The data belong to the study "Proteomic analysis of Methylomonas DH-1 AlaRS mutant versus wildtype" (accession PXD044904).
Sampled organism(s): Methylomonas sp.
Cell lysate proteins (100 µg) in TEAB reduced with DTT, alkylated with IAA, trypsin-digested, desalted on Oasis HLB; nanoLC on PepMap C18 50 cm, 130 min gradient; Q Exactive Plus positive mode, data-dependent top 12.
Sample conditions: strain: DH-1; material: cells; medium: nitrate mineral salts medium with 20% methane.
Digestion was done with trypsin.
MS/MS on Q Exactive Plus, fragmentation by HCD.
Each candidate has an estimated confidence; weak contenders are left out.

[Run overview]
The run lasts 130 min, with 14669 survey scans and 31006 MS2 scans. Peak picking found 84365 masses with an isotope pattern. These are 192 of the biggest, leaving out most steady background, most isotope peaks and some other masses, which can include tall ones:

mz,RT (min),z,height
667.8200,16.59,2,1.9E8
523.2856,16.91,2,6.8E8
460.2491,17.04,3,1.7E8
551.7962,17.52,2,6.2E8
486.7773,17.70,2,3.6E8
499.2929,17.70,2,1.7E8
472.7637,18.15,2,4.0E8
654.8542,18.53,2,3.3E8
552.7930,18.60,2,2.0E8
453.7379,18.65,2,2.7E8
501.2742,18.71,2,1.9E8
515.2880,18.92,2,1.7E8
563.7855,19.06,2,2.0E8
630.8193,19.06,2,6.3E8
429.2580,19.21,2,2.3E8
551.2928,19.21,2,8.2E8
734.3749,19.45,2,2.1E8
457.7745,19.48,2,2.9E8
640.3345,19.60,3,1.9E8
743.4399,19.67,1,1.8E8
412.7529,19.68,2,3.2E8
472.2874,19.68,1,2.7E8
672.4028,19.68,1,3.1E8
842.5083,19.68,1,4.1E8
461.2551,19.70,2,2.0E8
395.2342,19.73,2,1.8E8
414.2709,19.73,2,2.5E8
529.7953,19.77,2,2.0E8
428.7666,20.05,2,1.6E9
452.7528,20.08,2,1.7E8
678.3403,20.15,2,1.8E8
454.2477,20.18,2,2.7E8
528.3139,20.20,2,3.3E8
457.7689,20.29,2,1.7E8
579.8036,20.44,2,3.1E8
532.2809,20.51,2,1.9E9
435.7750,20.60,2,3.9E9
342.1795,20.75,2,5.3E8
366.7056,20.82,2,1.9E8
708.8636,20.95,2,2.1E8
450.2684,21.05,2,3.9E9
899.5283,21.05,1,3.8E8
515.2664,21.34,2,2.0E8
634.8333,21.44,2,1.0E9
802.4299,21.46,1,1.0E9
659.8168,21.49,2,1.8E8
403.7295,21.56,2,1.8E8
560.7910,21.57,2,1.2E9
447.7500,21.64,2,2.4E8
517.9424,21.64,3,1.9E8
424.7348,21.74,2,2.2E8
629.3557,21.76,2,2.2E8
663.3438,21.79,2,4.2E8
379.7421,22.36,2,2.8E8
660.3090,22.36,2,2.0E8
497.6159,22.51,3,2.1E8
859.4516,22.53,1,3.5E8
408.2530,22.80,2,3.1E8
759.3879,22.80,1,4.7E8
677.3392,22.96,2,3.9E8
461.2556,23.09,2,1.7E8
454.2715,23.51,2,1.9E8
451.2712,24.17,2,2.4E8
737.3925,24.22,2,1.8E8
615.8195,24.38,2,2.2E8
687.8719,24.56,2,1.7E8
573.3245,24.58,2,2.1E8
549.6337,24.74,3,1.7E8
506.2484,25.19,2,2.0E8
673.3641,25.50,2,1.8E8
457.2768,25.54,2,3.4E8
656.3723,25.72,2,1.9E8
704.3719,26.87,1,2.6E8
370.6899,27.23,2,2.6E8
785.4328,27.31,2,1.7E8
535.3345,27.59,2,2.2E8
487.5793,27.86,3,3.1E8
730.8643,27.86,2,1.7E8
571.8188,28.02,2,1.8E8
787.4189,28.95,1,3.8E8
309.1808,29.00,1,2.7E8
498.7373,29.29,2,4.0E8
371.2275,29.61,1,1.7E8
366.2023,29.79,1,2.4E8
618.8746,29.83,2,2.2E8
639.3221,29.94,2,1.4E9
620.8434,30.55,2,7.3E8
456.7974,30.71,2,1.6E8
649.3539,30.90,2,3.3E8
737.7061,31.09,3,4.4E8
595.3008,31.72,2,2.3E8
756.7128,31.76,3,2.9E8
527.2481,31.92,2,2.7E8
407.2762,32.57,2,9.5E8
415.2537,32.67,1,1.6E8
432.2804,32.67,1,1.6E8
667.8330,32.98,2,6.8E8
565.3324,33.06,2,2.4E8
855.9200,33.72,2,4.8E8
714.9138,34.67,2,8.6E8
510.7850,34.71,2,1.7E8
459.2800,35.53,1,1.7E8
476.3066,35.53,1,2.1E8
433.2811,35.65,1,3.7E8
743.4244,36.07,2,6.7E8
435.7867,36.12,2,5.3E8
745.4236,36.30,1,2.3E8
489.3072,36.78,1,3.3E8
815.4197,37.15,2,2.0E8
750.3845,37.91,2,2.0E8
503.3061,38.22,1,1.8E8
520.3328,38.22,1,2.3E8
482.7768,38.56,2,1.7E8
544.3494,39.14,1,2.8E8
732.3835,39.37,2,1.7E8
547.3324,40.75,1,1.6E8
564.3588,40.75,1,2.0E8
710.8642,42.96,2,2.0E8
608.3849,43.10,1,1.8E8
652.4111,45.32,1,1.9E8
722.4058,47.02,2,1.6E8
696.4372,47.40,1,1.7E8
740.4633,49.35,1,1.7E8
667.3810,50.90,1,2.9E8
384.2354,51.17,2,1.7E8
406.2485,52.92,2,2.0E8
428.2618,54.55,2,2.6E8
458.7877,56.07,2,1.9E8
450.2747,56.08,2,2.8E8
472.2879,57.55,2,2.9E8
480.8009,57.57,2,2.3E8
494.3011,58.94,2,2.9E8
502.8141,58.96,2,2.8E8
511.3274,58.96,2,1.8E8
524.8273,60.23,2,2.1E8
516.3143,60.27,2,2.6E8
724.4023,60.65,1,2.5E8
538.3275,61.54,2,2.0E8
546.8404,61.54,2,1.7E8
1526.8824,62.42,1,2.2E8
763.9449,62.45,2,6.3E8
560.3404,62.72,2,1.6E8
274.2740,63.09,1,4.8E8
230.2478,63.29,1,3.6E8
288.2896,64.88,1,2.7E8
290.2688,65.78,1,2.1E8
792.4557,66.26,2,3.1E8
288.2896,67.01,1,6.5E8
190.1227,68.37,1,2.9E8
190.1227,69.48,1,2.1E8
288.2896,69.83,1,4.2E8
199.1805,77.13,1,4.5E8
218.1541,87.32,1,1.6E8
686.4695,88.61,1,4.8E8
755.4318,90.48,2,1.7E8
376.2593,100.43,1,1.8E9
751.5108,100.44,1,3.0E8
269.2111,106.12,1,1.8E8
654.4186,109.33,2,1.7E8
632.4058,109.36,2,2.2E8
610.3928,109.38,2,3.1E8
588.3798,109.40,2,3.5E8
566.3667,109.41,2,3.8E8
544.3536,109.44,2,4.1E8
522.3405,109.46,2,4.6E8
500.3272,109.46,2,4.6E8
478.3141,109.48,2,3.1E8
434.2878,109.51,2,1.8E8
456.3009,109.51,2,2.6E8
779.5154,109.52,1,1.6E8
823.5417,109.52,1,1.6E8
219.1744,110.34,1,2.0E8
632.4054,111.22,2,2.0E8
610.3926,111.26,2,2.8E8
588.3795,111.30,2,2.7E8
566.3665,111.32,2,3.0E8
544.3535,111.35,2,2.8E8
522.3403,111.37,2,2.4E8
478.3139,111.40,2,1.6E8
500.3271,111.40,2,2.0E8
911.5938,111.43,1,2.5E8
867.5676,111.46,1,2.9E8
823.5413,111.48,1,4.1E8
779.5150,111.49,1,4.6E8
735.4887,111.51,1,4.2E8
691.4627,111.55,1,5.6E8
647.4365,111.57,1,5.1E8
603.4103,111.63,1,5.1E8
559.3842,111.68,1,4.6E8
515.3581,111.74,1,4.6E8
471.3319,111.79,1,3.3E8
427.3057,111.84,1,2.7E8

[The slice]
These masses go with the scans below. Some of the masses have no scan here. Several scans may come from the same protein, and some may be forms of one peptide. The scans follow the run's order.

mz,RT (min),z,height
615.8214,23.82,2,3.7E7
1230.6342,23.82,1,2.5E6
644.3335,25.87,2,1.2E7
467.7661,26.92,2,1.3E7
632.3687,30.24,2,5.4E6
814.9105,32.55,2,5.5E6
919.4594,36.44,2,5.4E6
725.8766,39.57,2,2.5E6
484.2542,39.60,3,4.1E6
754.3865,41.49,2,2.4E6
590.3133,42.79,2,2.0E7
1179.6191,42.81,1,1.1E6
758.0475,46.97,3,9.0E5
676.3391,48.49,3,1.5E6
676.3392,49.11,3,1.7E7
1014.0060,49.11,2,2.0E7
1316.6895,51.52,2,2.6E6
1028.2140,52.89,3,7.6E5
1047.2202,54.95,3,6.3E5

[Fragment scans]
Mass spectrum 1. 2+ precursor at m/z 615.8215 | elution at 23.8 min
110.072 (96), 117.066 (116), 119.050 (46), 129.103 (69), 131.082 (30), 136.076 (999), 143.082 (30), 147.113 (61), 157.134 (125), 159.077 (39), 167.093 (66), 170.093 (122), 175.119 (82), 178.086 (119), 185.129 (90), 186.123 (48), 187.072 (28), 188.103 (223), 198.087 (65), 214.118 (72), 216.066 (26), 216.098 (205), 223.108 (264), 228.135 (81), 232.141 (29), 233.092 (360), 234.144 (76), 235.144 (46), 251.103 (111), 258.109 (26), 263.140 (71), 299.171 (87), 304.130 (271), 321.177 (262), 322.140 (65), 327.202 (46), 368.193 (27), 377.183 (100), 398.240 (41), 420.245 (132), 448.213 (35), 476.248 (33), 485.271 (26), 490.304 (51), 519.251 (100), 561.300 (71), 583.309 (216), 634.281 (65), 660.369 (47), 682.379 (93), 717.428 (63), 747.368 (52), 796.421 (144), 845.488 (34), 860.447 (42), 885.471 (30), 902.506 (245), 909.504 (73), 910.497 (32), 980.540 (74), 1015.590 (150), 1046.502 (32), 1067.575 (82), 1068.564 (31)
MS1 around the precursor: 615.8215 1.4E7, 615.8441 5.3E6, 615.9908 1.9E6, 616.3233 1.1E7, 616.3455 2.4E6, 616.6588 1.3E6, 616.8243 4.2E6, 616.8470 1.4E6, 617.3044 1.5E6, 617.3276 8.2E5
Peak annotations: {"imm. Y": 136.08, "b2-H2O": 233.09, "b3-H2O": 304.13, "a2": 223.11, "y3": 321.18, "y5": 583.31, "y7": 796.42, "y4": 420.25, "AL-CO internal": 157.13, "b2": 251.10, "NVY internal": 377.18, "y6": 682.38, "AL internal": 185.13, "ALN internal": 299.17, "y10": 1067.58, "LN internal": 228.14, "y2": 234.14, "y9": 980.54, "y8": 909.50, "NV internal": 214.12, "VY internal": 263.14, "y1-H2O": 129.10, "b3": 322.14, "y1": 147.11, "NV-CO internal": 186.12, "LNV internal": 327.20, "VY-CO internal": 235.14, "ALNV internal": 398.24, "SA internal": 159.08, "NVYV internal": 476.25, "SA-CO internal": 131.08}
First choice: YSALNVYVSSK
Assignment confidence: firm
Other candidates: none

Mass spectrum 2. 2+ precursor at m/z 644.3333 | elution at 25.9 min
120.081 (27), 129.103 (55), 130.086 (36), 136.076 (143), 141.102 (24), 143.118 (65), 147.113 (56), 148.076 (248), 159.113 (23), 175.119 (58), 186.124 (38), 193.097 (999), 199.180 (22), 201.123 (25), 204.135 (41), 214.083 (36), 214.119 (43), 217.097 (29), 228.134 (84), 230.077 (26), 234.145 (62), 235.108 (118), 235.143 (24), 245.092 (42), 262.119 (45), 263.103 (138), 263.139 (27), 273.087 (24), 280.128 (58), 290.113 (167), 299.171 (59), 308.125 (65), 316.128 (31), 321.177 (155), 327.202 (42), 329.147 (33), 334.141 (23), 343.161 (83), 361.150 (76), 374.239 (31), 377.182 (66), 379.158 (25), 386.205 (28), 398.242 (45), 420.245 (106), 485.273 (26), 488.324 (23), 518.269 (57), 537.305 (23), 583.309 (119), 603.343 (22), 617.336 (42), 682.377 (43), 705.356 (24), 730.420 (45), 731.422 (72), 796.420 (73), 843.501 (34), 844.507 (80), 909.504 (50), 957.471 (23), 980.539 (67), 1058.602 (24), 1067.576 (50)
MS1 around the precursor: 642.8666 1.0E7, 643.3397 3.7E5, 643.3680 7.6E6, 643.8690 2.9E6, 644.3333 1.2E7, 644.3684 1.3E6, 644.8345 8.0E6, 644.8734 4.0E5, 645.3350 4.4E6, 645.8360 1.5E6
Relative to scan 1, the neutral mass is about 57.02 Da heavier. Shared peaks include that scan's y3, y4, y5, y6, y7, y8, y9 and y10. Moved by the same mass: that scan's b2 to 308.13, b3 to 379.16.
Peak annotations: {"a1": 193.10, "b2-H2O": 290.11, "y3": 321.18, "imm. Y": 136.08, "y5": 583.31, "y4": 420.25, "LN internal": 228.13, "b3-H2O": 361.15, "y7": 796.42, "y9": 980.54, "NVY internal": 377.18, "b2": 308.13, "y2": 234.15, "ALN internal": 299.17, "a2": 280.13, "y1": 147.11, "y1-H2O": 129.10, "y8": 909.50, "y10": 1067.58, "ALNV internal": 398.24, "y6": 682.38, "NV internal": 214.12, "LNV internal": 327.20, "NV-CO internal": 186.12, "y1-NH3": 130.09, "SALN internal": 386.21, "VY internal": 263.14, "b3": 379.16, "VY-CO internal": 235.14, "b6": 705.36}
First choice: (+57.02)-YSALNVYVSSK
Assignment confidence: good
Other candidates: none

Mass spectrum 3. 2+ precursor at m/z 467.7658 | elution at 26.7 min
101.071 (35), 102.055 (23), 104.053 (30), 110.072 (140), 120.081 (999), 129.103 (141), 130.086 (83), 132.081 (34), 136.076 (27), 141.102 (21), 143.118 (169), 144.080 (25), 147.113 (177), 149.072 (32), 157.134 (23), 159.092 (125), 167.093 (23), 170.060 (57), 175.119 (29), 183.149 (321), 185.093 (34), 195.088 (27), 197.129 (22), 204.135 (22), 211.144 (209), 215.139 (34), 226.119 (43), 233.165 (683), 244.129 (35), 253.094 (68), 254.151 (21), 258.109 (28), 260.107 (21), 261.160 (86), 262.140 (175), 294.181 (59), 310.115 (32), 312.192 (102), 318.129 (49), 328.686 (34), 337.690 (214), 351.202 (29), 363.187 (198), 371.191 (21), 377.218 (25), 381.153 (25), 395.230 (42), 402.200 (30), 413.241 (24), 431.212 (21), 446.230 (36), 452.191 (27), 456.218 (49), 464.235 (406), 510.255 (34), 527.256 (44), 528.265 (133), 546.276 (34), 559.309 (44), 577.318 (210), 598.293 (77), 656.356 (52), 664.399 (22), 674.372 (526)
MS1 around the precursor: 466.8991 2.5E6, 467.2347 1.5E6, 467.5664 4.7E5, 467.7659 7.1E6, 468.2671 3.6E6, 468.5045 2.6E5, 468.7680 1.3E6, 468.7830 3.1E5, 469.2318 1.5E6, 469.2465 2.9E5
Peak annotations: {"imm. F": 120.08, "a2": 233.17, "y6": 674.37, "y4": 464.24, "PL-CO internal": 183.15, "y6++": 337.69, "y5": 577.32, "PL internal": 211.14, "y3": 363.19, "y1": 147.11, "y2": 262.14, "y1-H2O": 129.10, "PLTTD internal": 528.27, "PLT internal": 312.19, "b2": 261.16, "y1-NH3": 130.09, "PLT-H2O internal": 294.18, "y6-H2O": 656.36, "TTD internal": 318.13, "y5-H2O": 559.31, "y2-H2O": 244.13, "y6-H2O++": 328.69, "LT internal": 215.14, "PLTT internal": 413.24, "LT-H2O internal": 197.13, "LTTD internal": 431.21}
First choice: LFPLTTDK
Assignment confidence: firm
Other candidates: none

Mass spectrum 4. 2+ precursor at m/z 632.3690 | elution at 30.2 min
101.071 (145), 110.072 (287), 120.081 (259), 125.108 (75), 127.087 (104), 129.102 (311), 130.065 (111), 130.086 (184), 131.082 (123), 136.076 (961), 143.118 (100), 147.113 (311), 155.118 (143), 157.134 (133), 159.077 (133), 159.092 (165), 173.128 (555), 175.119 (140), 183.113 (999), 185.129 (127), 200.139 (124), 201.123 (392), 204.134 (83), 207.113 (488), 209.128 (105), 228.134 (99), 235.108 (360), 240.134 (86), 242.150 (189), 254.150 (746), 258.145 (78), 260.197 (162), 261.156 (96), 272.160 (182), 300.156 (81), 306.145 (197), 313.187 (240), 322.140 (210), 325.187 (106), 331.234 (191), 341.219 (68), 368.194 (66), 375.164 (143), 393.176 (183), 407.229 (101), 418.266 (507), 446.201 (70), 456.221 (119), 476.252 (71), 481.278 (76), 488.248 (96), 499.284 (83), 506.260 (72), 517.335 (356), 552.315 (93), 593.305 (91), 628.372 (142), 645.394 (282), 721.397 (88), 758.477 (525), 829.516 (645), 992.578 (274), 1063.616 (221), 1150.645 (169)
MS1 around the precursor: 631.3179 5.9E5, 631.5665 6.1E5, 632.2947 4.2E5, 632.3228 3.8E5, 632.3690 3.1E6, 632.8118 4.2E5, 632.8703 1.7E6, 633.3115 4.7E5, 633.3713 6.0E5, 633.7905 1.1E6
Peak annotations: {"b2-H2O": 183.11, "imm. Y": 136.08, "b3-H2O": 254.15, "y8": 829.52, "a2": 173.13, "y7": 758.48, "y4": 418.27, "AY-CO internal": 207.11, "b2": 201.12, "AY internal": 235.11, "y5": 517.34, "y1-H2O": 129.10, "y1": 147.11, "y6": 645.39, "y9": 992.58, "ALQ internal": 313.19, "y10": 1063.62, "SAY internal": 322.14, "AYA internal": 306.15, "y3": 331.23, "LQ internal": 242.15, "y1-NH3": 130.09, "SAYA internal": 393.18, "b3": 272.16, "y11": 1150.65, "y2": 260.20, "imm. Q": 101.07, "y6-NH3": 628.37, "AL-CO internal": 157.13, "SA internal": 159.08, "AL internal": 185.13, "QV-CO internal": 200.14, "SA-CO internal": 131.08, "QV internal": 228.13, "b5-H2O": 488.25, "VSA-H2O internal": 240.13, "VSA internal": 258.15, "b5": 506.26, "YALQ internal": 476.25, "LQV internal": 341.22}
First choice: LSAYALQVSALK
Assignment confidence: firm
Other candidates: none

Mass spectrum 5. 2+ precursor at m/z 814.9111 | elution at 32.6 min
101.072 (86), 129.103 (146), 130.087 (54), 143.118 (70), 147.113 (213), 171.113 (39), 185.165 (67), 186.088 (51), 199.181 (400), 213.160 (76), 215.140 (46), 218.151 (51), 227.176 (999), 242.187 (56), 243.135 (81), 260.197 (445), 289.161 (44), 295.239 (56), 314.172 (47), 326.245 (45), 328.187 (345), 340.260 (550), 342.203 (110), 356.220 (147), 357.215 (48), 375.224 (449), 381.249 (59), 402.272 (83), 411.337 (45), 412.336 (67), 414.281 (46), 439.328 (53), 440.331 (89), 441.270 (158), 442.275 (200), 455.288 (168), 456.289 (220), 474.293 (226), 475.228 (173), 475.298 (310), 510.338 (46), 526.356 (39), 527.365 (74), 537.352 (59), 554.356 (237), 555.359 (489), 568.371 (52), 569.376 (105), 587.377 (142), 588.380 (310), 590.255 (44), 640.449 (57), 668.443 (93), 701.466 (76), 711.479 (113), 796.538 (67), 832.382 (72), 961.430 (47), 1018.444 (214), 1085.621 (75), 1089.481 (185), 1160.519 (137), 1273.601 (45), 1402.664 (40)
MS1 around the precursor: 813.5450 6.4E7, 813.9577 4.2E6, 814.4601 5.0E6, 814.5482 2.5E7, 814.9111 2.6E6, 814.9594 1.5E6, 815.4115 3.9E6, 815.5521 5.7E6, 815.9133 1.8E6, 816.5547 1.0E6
Peak annotations: {"b2": 227.18, "a2": 199.18, "y9": 1018.44, "y10": 1089.48, "y4": 475.23, "b3": 356.22, "y11": 1160.52, "y7": 832.38, "ELA internal": 314.17, "y8": 961.43, "y12": 1273.60, "y2": 289.16, "y5": 590.26, "y13": 1402.66}
First choice: LLELAAGELEDGENR
Assignment confidence: firm
Other candidates: none

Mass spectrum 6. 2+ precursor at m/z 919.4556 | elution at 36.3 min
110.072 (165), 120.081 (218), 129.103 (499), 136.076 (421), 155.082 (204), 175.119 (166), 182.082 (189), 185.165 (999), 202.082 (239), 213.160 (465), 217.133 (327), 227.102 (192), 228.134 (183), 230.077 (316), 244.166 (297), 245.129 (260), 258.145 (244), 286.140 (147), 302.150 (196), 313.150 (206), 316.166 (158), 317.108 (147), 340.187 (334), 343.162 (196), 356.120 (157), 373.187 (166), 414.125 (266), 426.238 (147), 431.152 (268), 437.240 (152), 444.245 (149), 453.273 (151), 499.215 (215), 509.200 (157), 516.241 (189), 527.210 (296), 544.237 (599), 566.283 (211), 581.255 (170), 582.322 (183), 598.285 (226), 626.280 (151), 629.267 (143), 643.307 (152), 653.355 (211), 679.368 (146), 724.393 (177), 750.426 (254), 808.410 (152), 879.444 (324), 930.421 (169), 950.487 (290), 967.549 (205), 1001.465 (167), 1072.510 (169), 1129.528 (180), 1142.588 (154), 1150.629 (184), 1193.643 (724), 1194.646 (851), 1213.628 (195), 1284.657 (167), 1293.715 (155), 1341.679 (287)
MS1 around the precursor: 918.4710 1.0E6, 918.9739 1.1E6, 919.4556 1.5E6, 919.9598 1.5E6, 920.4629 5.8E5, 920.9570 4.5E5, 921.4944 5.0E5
Peak annotations: {"a2": 185.17, "b2": 213.16, "imm. Y": 136.08, "b14": 1341.68, "ISG internal": 258.15, "imm. F": 120.08, "GPF internal": 302.15, "b12": 1213.63, "y1": 182.08, "b13": 1284.66, "AGPF internal": 373.19, "imm. H": 110.07, "PFA internal": 316.17, "b11": 1142.59, "b5": 444.25, "b5-H2O": 426.24}
First choice: VISGSVLYGHEAAGPFAY
Assignment confidence: fair
Other candidates: none

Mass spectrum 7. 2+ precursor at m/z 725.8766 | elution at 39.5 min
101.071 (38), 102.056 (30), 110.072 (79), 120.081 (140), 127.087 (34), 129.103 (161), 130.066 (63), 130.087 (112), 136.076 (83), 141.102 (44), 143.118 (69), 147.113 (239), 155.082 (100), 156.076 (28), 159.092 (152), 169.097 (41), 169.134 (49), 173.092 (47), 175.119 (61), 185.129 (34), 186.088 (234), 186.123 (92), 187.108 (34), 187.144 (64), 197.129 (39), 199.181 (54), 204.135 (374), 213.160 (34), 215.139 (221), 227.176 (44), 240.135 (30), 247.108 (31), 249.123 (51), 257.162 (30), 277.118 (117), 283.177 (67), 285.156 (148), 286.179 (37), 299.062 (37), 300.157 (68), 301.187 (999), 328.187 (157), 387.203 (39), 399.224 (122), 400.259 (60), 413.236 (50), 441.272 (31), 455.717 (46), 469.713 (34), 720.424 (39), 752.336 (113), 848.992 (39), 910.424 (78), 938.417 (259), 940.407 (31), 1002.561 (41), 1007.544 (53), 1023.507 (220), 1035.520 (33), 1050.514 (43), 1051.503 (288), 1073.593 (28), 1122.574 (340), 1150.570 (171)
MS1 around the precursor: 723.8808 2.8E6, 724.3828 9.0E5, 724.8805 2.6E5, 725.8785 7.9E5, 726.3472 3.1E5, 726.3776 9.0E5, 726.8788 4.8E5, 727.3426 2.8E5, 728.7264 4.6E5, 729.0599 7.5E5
Peak annotations: {"y3": 301.19, "y2": 204.14, "a9": 1122.57, "b8": 1051.50, "b7": 938.42, "y1": 147.11, "a8": 1023.51, "b9": 1150.57, "y1-H2O": 129.10, "imm. W": 159.09, "imm. F": 120.08, "EF internal": 277.12, "b6": 752.34, "y1-NH3": 130.09, "PG internal": 155.08, "y2-H2O": 186.12, "a7": 910.42, "y3-H2O": 283.18, "y4": 400.26, "EF-CO internal": 249.12, "VP-CO internal": 169.13, "VP internal": 197.13, "y2-NH3": 187.11, "IV internal": 213.16, "PG-CO internal": 127.09, "b7++": 469.71, "imm. E": 102.06}
First choice: DREFFGWIVPGK
Assignment confidence: firm
Other candidates: none

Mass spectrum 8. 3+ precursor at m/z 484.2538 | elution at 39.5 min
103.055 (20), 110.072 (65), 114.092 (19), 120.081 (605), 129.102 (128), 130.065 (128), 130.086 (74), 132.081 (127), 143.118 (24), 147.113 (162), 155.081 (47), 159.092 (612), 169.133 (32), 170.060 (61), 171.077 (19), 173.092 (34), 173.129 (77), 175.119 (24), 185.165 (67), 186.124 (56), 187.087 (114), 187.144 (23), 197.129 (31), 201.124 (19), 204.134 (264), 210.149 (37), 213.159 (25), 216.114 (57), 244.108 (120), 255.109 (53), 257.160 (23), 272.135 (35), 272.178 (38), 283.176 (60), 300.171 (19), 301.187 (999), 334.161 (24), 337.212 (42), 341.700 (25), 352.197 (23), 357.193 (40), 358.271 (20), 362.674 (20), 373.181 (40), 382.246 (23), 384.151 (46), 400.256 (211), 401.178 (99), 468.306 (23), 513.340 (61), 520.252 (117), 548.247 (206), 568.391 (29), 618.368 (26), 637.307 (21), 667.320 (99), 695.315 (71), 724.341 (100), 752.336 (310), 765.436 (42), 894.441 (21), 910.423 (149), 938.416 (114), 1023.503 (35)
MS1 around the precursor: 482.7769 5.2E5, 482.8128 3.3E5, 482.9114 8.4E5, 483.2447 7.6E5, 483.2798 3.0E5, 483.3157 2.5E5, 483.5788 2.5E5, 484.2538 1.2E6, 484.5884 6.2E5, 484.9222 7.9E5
Same neutral mass as scan 7, in a different charge state and at about the same time. The peaks in common include that scan's b6, b7, y1, y2, y3 and y4.
Peak annotations: {"y3": 301.19, "imm. W": 159.09, "imm. F": 120.08, "b6": 752.34, "y2": 204.13, "y4": 400.26, "b4": 548.25, "y1": 147.11, "a7": 910.42, "y1-H2O": 129.10, "GW internal": 244.11, "a4": 520.25, "b7": 938.42, "a6": 724.34, "a5": 667.32, "b3": 401.18, "y1-NH3": 130.09, "b5": 695.32, "IV-CO internal": 185.17, "y5": 513.34, "y3-H2O": 283.18, "GW-CO internal": 216.11, "y2-H2O": 186.12, "b2-NH3": 255.11, "PG internal": 155.08, "b3-NH3": 384.15, "GWI internal": 357.19, "a3": 373.18, "WI-CO internal": 272.18, "b2": 272.14, "VP-CO internal": 169.13, "VP internal": 197.13, "y6-NH3++": 341.70, "IV internal": 213.16, "y4-H2O": 382.25, "WI internal": 300.17}
First choice: DREFFGWIVPGK
Assignment confidence: firm
Other candidates: none

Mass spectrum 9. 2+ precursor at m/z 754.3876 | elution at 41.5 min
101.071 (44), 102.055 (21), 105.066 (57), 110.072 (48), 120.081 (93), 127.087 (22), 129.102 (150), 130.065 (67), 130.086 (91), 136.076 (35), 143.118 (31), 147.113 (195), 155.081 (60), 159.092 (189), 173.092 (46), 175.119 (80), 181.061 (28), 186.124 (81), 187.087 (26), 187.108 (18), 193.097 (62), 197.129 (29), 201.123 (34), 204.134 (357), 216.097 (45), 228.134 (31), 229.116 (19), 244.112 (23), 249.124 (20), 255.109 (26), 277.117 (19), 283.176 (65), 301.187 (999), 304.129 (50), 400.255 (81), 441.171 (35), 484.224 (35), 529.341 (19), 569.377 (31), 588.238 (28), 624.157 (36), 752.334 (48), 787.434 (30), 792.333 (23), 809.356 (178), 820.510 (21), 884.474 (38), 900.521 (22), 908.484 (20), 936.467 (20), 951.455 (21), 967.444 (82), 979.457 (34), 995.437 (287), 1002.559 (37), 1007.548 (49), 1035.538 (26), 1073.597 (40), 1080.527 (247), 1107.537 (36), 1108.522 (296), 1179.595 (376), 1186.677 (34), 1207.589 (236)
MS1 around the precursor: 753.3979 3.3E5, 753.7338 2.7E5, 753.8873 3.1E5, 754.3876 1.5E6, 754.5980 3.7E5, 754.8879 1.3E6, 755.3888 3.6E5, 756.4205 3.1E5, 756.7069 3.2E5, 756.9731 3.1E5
Peak annotations: {"y3": 301.19, "a9": 1179.60, "y2": 204.13, "b8": 1108.52, "b7": 995.44, "a8": 1080.53, "b9": 1207.59, "y1": 147.11, "imm. W": 159.09, "b6": 809.36, "y1-H2O": 129.10, "imm. F": 120.08, "y1-NH3": 130.09, "a7": 967.44, "y4": 400.26, "y2-H2O": 186.12, "y3-H2O": 283.18, "PG internal": 155.08, "b5": 752.33, "b3-NH3": 441.17, "VP internal": 197.13, "b4-NH3": 588.24, "b6-NH3": 792.33, "PG-CO internal": 127.09, "imm. E": 102.06, "EF-CO internal": 249.12, "EF internal": 277.12, "y2-NH3": 187.11}
First choice: (+57.02)-DREFFGWIVPGK
Assignment confidence: speculative
Other candidates: DRE(+57.02)FFGWIVPGK [speculative]

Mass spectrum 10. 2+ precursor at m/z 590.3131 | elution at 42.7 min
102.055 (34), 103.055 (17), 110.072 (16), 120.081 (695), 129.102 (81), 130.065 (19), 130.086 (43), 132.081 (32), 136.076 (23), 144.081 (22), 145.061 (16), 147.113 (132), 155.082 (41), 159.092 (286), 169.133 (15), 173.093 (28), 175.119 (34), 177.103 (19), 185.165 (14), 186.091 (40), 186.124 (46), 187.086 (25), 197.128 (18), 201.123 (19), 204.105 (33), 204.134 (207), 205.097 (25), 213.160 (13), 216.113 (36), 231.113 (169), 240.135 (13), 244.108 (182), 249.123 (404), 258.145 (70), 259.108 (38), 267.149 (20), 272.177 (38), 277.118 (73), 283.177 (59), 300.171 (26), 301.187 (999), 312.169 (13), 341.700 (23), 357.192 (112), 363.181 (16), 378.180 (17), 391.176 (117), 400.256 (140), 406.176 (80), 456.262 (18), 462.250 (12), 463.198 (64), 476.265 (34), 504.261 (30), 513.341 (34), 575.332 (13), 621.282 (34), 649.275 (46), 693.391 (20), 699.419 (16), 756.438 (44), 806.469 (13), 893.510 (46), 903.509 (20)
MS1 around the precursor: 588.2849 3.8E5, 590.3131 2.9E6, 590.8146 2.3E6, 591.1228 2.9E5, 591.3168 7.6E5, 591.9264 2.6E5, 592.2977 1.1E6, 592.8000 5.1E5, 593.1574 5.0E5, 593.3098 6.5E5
Compared with scan 7, this peptide measures about 271.13 Da lighter. The peaks in common include that scan's y1, y2, y3 and y4.
Peak annotations: {"y3": 301.19, "imm. F": 120.08, "a2": 249.12, "imm. W": 159.09, "y2": 204.13, "GW internal": 244.11, "y4": 400.26, "y1": 147.11, "FGW internal": 391.18, "GWI internal": 357.19, "y1-H2O": 129.10, "b3-H2O": 406.18, "b2": 277.12, "b4-H2O": 463.20, "y3-H2O": 283.18, "b5-H2O": 649.28, "y2-H2O": 186.12, "y7": 756.44, "y1-NH3": 130.09, "PG internal": 155.08, "b2-H2O": 259.11, "WI-CO internal": 272.18, "GW-CO internal": 216.11, "a1": 102.06, "y5": 513.34, "FGWI internal": 504.26, "WI internal": 300.17, "FG internal": 205.10, "y6-NH3++": 341.70, "y8": 903.51, "FG-CO internal": 177.10, "GWIV internal": 456.26, "VP internal": 197.13, "y6": 699.42, "VP-CO internal": 169.13, "IV-CO internal": 185.17, "IV internal": 213.16}
First choice: EFFGWIVPGK
Assignment confidence: firm
Other candidates: none

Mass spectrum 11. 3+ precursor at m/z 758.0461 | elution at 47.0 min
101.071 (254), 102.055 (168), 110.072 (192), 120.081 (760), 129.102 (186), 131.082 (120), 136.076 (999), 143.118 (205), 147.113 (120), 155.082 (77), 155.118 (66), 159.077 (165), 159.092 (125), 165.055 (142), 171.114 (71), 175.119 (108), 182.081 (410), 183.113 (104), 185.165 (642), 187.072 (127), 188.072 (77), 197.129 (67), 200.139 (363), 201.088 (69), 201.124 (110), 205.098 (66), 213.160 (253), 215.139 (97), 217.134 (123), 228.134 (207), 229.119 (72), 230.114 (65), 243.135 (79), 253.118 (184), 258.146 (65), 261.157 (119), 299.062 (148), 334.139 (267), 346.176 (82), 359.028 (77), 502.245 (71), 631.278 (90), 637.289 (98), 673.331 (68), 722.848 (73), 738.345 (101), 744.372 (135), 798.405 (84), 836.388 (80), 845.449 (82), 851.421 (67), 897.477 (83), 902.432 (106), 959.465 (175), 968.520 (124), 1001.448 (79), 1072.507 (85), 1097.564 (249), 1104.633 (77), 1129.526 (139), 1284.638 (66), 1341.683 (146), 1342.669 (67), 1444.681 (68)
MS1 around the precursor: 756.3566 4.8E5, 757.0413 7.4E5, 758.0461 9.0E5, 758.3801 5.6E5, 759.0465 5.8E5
Peak annotations: {"imm. Y": 136.08, "imm. F": 120.08, "a2": 185.17, "y1": 182.08, "b2": 213.16, "imm. H": 110.07, "y2": 253.12, "imm. E": 102.06, "b14": 1341.68, "ISG internal": 258.15}
First choice: VISGSVLYGHEAAGPFAYLSAY
Assignment confidence: tentative
Other candidates: none

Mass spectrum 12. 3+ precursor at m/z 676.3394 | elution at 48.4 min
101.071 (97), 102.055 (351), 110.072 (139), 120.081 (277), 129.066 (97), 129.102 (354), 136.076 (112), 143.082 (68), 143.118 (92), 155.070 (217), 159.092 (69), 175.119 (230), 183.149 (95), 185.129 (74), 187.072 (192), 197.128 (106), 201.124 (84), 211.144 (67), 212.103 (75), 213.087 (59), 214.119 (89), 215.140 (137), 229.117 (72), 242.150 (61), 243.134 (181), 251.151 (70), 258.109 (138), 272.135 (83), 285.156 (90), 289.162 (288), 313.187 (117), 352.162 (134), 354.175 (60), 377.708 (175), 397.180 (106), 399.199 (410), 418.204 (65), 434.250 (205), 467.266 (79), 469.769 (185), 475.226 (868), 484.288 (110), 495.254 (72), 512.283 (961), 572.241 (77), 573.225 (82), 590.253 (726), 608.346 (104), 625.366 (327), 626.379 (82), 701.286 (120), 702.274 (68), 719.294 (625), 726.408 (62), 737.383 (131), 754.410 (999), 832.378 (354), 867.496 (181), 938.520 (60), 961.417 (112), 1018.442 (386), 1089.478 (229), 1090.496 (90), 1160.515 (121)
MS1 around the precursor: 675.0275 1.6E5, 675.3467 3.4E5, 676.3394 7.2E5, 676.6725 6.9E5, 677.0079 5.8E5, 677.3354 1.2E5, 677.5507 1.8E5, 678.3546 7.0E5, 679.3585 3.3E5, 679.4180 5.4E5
Relative to scan 5, this peptide measures about 398.19 Da heavier. Shared peaks include scan 5's y2, y4, y5, y7, y8, y9, y10 and y11. Shifted by that mass: scan 5's b2 to 625.37 (b6 here), b3 to 754.41 (b7 here).
Peak annotations: {"b7": 754.41, "b5": 512.28, "y4": 475.23, "y5": 590.25, "y6": 719.29, "b4": 399.20, "y9": 1018.44, "a1": 129.10, "y7": 832.38, "imm. E": 102.06, "b6": 625.37, "y2": 289.16, "y1": 175.12, "y10": 1089.48, "GE internal": 187.07, "LE internal": 243.13, "b8": 867.50, "AGE internal": 258.11, "LE-CO internal": 215.14, "b7-NH3": 737.38, "y11": 1160.52, "y6-H2O": 701.29, "LAAG internal": 313.19, "y8": 961.42, "a5": 484.29, "b6-NH3": 608.35, "GA internal": 129.07, "GA-CO internal": 101.07, "b3": 285.16, "b2": 214.12, "y2-NH3": 272.14, "y5-NH3": 573.23, "y5-H2O": 572.24, "LA internal": 185.13, "b5-NH3": 495.25, "AA internal": 143.08, "y6-NH3": 702.27, "y3": 418.20, "b9": 938.52}
First choice: (+57.02)-VGANLLELAAGELEDGENR
Assignment confidence: tentative
Other candidates: none

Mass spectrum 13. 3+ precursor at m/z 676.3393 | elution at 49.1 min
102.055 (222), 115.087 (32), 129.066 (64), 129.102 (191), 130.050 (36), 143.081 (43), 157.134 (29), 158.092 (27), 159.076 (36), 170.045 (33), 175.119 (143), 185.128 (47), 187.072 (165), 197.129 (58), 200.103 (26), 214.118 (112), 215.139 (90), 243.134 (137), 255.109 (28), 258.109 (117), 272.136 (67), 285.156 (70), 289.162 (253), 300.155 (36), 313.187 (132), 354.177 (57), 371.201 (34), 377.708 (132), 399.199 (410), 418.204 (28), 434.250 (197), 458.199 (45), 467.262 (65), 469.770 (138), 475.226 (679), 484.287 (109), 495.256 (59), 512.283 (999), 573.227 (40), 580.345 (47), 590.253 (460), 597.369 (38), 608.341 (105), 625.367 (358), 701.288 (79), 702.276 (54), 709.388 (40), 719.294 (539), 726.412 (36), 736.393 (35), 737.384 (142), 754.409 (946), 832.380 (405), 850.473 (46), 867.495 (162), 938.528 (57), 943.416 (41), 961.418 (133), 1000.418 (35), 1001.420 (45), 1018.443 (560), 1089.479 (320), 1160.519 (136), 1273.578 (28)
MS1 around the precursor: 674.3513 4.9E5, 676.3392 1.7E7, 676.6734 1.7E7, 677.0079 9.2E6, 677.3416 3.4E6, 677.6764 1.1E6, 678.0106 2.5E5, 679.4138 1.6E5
Compared with scan 5, the neutral mass is about 398.19 Da heavier. Recurring here: scan 5's y2, y4, y5, y7, y8, y9, y10 and y11. Moved by the same mass: scan 5's b2 to 625.37 (b6 here), b3 to 754.41 (b7 here).
Peak annotations: {"b5": 512.28, "b7": 754.41, "y4": 475.23, "y9": 1018.44, "y6": 719.29, "y5": 590.25, "b4": 399.20, "y7": 832.38, "b6": 625.37, "y10": 1089.48, "y2": 289.16, "imm. E": 102.06, "a1": 129.10, "GE internal": 187.07, "b8": 867.50, "y1": 175.12, "b7-NH3": 737.38, "LE internal": 243.13, "y11": 1160.52, "y8": 961.42, "LAAG internal": 313.19, "AGE internal": 258.11, "b2": 214.12, "a5": 484.29, "b6-NH3": 608.34, "LE-CO internal": 215.14, "y6-H2O": 701.29, "b3": 285.16, "y2-NH3": 272.14, "GA internal": 129.07, "b5-NH3": 495.26, "b9": 938.53, "y6-NH3": 702.28, "LA internal": 185.13, "b8-NH3": 850.47, "y9-NH3": 1001.42, "y4-NH3": 458.20, "AA internal": 143.08, "y8-H2O": 943.42, "y5-NH3": 573.23, "a6": 597.37, "a7": 726.41, "GE-CO internal": 159.08, "GEL internal": 300.16, "b7-H2O": 736.39, "a4": 371.20, "AA-CO internal": 115.09, "LA-CO internal": 157.13, "y3": 418.20, "y1-NH3": 158.09, "AAG internal": 200.10}
First choice: (+57.02)-VGANLLELAAGELEDGENR
Assignment confidence: tentative
Other candidates: none

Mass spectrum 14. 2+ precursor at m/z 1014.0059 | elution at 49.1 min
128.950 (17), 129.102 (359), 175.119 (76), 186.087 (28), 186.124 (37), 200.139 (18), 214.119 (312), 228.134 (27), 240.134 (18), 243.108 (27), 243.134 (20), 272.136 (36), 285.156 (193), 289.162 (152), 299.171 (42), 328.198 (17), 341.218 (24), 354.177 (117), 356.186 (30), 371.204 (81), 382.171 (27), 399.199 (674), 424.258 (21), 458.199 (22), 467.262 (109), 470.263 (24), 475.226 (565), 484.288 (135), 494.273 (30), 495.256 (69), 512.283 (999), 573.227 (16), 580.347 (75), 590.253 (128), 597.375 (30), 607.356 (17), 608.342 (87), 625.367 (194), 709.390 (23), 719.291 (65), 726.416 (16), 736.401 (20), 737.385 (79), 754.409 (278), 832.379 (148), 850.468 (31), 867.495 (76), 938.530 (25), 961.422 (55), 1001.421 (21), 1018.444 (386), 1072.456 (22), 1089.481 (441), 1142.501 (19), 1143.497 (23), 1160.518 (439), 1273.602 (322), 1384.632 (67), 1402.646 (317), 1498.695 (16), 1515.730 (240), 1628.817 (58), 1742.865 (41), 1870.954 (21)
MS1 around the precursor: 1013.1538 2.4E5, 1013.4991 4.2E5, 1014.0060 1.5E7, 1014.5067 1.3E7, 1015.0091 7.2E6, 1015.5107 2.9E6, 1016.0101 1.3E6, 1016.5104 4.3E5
Peak annotations: {"b5": 512.28, "b4": 399.20, "y4": 475.23, "y10": 1089.48, "y11": 1160.52, "y9": 1018.44, "a1": 129.10, "y12": 1273.60, "y13": 1402.65, "b2": 214.12, "b7": 754.41, "y14": 1515.73, "b6": 625.37, "b3": 285.16, "y2": 289.16, "y7": 832.38, "a5": 484.29, "y5": 590.25, "b6-NH3": 608.34, "a4": 371.20, "b7-NH3": 737.39, "b8": 867.50, "y1": 175.12, "b5-NH3": 495.26, "y13-H2O": 1384.63, "y6": 719.29, "y15": 1628.82, "y8": 961.42, "ANL internal": 299.17, "y16": 1742.87, "a2": 186.12, "y2-NH3": 272.14, "b8-NH3": 850.47, "a6": 597.38, "b5-H2O": 494.27, "AN internal": 186.09, "GAN internal": 243.11, "NL internal": 228.13, "b4-NH3": 382.17, "b9": 938.53, "NLL internal": 341.22, "NLLE internal": 470.26, "y11-NH3": 1143.50, "y10-NH3": 1072.46, "y4-NH3": 458.20, "y9-NH3": 1001.42, "LE internal": 243.13, "b7-H2O": 736.40, "y11-H2O": 1142.50, "NL-CO internal": 200.14, "b6-H2O": 607.36, "y5-NH3": 573.23, "y14-NH3": 1498.70, "a7": 726.42}
First choice: (+57.02)-VGANLLELAAGELEDGENR
Assignment confidence: speculative
Other candidates: none

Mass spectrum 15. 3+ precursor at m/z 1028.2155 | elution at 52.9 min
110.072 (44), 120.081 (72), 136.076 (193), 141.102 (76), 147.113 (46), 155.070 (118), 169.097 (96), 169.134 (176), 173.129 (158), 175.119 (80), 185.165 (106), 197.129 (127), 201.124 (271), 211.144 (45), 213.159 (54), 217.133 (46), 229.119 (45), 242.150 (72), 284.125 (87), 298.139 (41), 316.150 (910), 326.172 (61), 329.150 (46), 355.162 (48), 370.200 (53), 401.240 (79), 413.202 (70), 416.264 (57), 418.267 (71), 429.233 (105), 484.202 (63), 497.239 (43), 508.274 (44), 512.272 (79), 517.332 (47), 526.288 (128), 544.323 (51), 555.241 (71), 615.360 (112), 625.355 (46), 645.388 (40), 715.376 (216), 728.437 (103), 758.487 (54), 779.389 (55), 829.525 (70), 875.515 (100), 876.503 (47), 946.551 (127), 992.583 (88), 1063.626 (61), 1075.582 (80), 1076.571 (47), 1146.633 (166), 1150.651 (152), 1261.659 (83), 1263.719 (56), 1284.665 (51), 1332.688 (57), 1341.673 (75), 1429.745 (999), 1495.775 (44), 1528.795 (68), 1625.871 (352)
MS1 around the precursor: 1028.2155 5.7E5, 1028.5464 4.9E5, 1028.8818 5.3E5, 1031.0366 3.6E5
Compared with scan 4, this peptide measures about 1818.90 Da heavier. Recurring here: scan 4's y4, y5, y6, y7, y8, y9, y10 and y11.
Peak annotations: {"y4-NH3++": 201.12, "imm. Y": 136.08, "y11": 1150.65, "a2": 185.17, "y9": 992.58, "y24-H2O++": 1261.66, "y4-NH3": 401.24, "b14": 1341.67, "imm. F": 120.08, "y4": 418.27, "y8": 829.53, "y10": 1063.63, "y12": 1263.72, "y7": 758.49, "b2": 213.16, "b13": 1284.67, "y5": 517.33, "y1": 147.11, "imm. H": 110.07, "y6": 645.39}
First choice: VISGSVLYGHEAAGPFAYLSAYALQVSALK
Assignment confidence: good
Other candidates: none

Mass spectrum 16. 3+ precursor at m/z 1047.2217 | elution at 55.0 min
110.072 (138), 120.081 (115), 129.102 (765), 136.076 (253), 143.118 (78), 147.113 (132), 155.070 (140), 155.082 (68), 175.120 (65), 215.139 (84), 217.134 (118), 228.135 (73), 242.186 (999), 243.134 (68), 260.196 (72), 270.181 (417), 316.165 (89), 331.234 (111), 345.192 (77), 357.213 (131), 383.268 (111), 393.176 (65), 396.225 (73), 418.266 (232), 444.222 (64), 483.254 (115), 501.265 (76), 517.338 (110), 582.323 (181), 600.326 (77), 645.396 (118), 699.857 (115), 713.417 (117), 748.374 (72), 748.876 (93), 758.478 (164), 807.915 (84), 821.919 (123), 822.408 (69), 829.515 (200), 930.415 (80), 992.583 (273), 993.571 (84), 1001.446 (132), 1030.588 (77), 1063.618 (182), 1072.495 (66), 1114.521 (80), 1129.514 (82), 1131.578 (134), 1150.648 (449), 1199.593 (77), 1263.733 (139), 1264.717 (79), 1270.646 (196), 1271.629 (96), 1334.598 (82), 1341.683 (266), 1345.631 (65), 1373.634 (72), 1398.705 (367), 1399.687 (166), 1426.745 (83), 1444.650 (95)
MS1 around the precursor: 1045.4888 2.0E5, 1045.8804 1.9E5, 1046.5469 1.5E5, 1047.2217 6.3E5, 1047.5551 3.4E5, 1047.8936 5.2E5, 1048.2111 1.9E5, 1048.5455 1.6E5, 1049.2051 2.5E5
Against scan 15, this peptide measures about 57.02 Da heavier. Recurring here: that scan's y5, y6, y7, y8, y9, y10, y11 and y12. Moved by the same mass: that scan's b2 to 270.18, b13 to 1341.68, b14 to 1398.71.
Peak annotations: {"a2": 242.19, "a1": 129.10, "y11": 1150.65, "b2": 270.18, "b14": 1398.71, "y9": 992.58, "b13": 1341.68, "imm. Y": 136.08, "y4": 418.27, "y8": 829.52, "b12": 1270.65, "y10": 1063.62, "b6-H2O": 582.32, "y7": 758.48, "y12": 1263.73, "imm. H": 110.07, "y1": 147.11, "b3": 357.21, "b16++": 821.92, "y6": 645.40, "b7": 713.42, "imm. F": 120.08, "b14++": 699.86, "b5-H2O": 483.25, "y3": 331.23, "y5": 517.34, "b15++ isotope": 748.88, "PFA internal": 316.17, "y28-H2O++": 1426.75, "b11": 1199.59, "b5": 501.27, "b4-H2O": 396.23, "QV internal": 228.14, "y2": 260.20, "b15++": 748.37, "GP internal": 155.08, "SAYA internal": 393.18}
First choice: (+57.02)-VISGSVLYGHEAAGPFAYLSAYALQVSALK
Assignment confidence: fair
Other candidates: none

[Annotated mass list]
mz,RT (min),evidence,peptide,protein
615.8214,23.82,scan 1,YSALNVYVSSK,nqrA
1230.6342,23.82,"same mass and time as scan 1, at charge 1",YSALNVYVSSK,nqrA
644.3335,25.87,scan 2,(+57.02)-YSALNVYVSSK,nqrA
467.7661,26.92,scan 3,LFPLTTDK,nqrA
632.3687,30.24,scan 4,LSAYALQVSALK,nqrA
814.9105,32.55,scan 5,LLELAAGELEDGENR,nqrA
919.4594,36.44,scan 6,VISGSVLYGHEAAGPFAY (uncertain),"nqrA, if the peptide is right"
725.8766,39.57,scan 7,DREFFGWIVPGK,nqrA
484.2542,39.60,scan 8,DREFFGWIVPGK,nqrA
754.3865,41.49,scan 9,(+57.02)-DREFFGWIVPGK (only a guess),"nqrA, if the peptide is right"
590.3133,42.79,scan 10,EFFGWIVPGK,nqrA
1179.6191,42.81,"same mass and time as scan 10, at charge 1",EFFGWIVPGK,nqrA
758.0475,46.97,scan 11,VISGSVLYGHEAAGPFAYLSAY (uncertain),"nqrA, if the peptide is right"
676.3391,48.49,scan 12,(+57.02)-VGANLLELAAGELEDGENR (uncertain),"nqrA, if the peptide is right"
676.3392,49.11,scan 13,(+57.02)-VGANLLELAAGELEDGENR (uncertain),"nqrA, if the peptide is right"
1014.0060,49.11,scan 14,(+57.02)-VGANLLELAAGELEDGENR (only a guess),"nqrA, if the peptide is right"
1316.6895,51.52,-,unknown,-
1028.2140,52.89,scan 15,VISGSVLYGHEAAGPFAYLSAYALQVSALK,nqrA
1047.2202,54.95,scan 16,(+57.02)-VISGSVLYGHEAAGPFAYLSAYALQVSALK (uncertain),"nqrA, if the peptide is right"

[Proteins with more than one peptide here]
- Scans 1, 2, 3, 4, 5, 7, 8, 10 and 15: 7 peptides of Na(+)-translocating NADH-quinone reductase subunit A (nqrA, A0A177NBG3, Methylomonas koyamae). These scans cover residues 282-326, 330-341, 344-354 and 361-368 of its 447 residues. Scans 6, 9, 11, 12, 13, 14 and 16 may belong here too.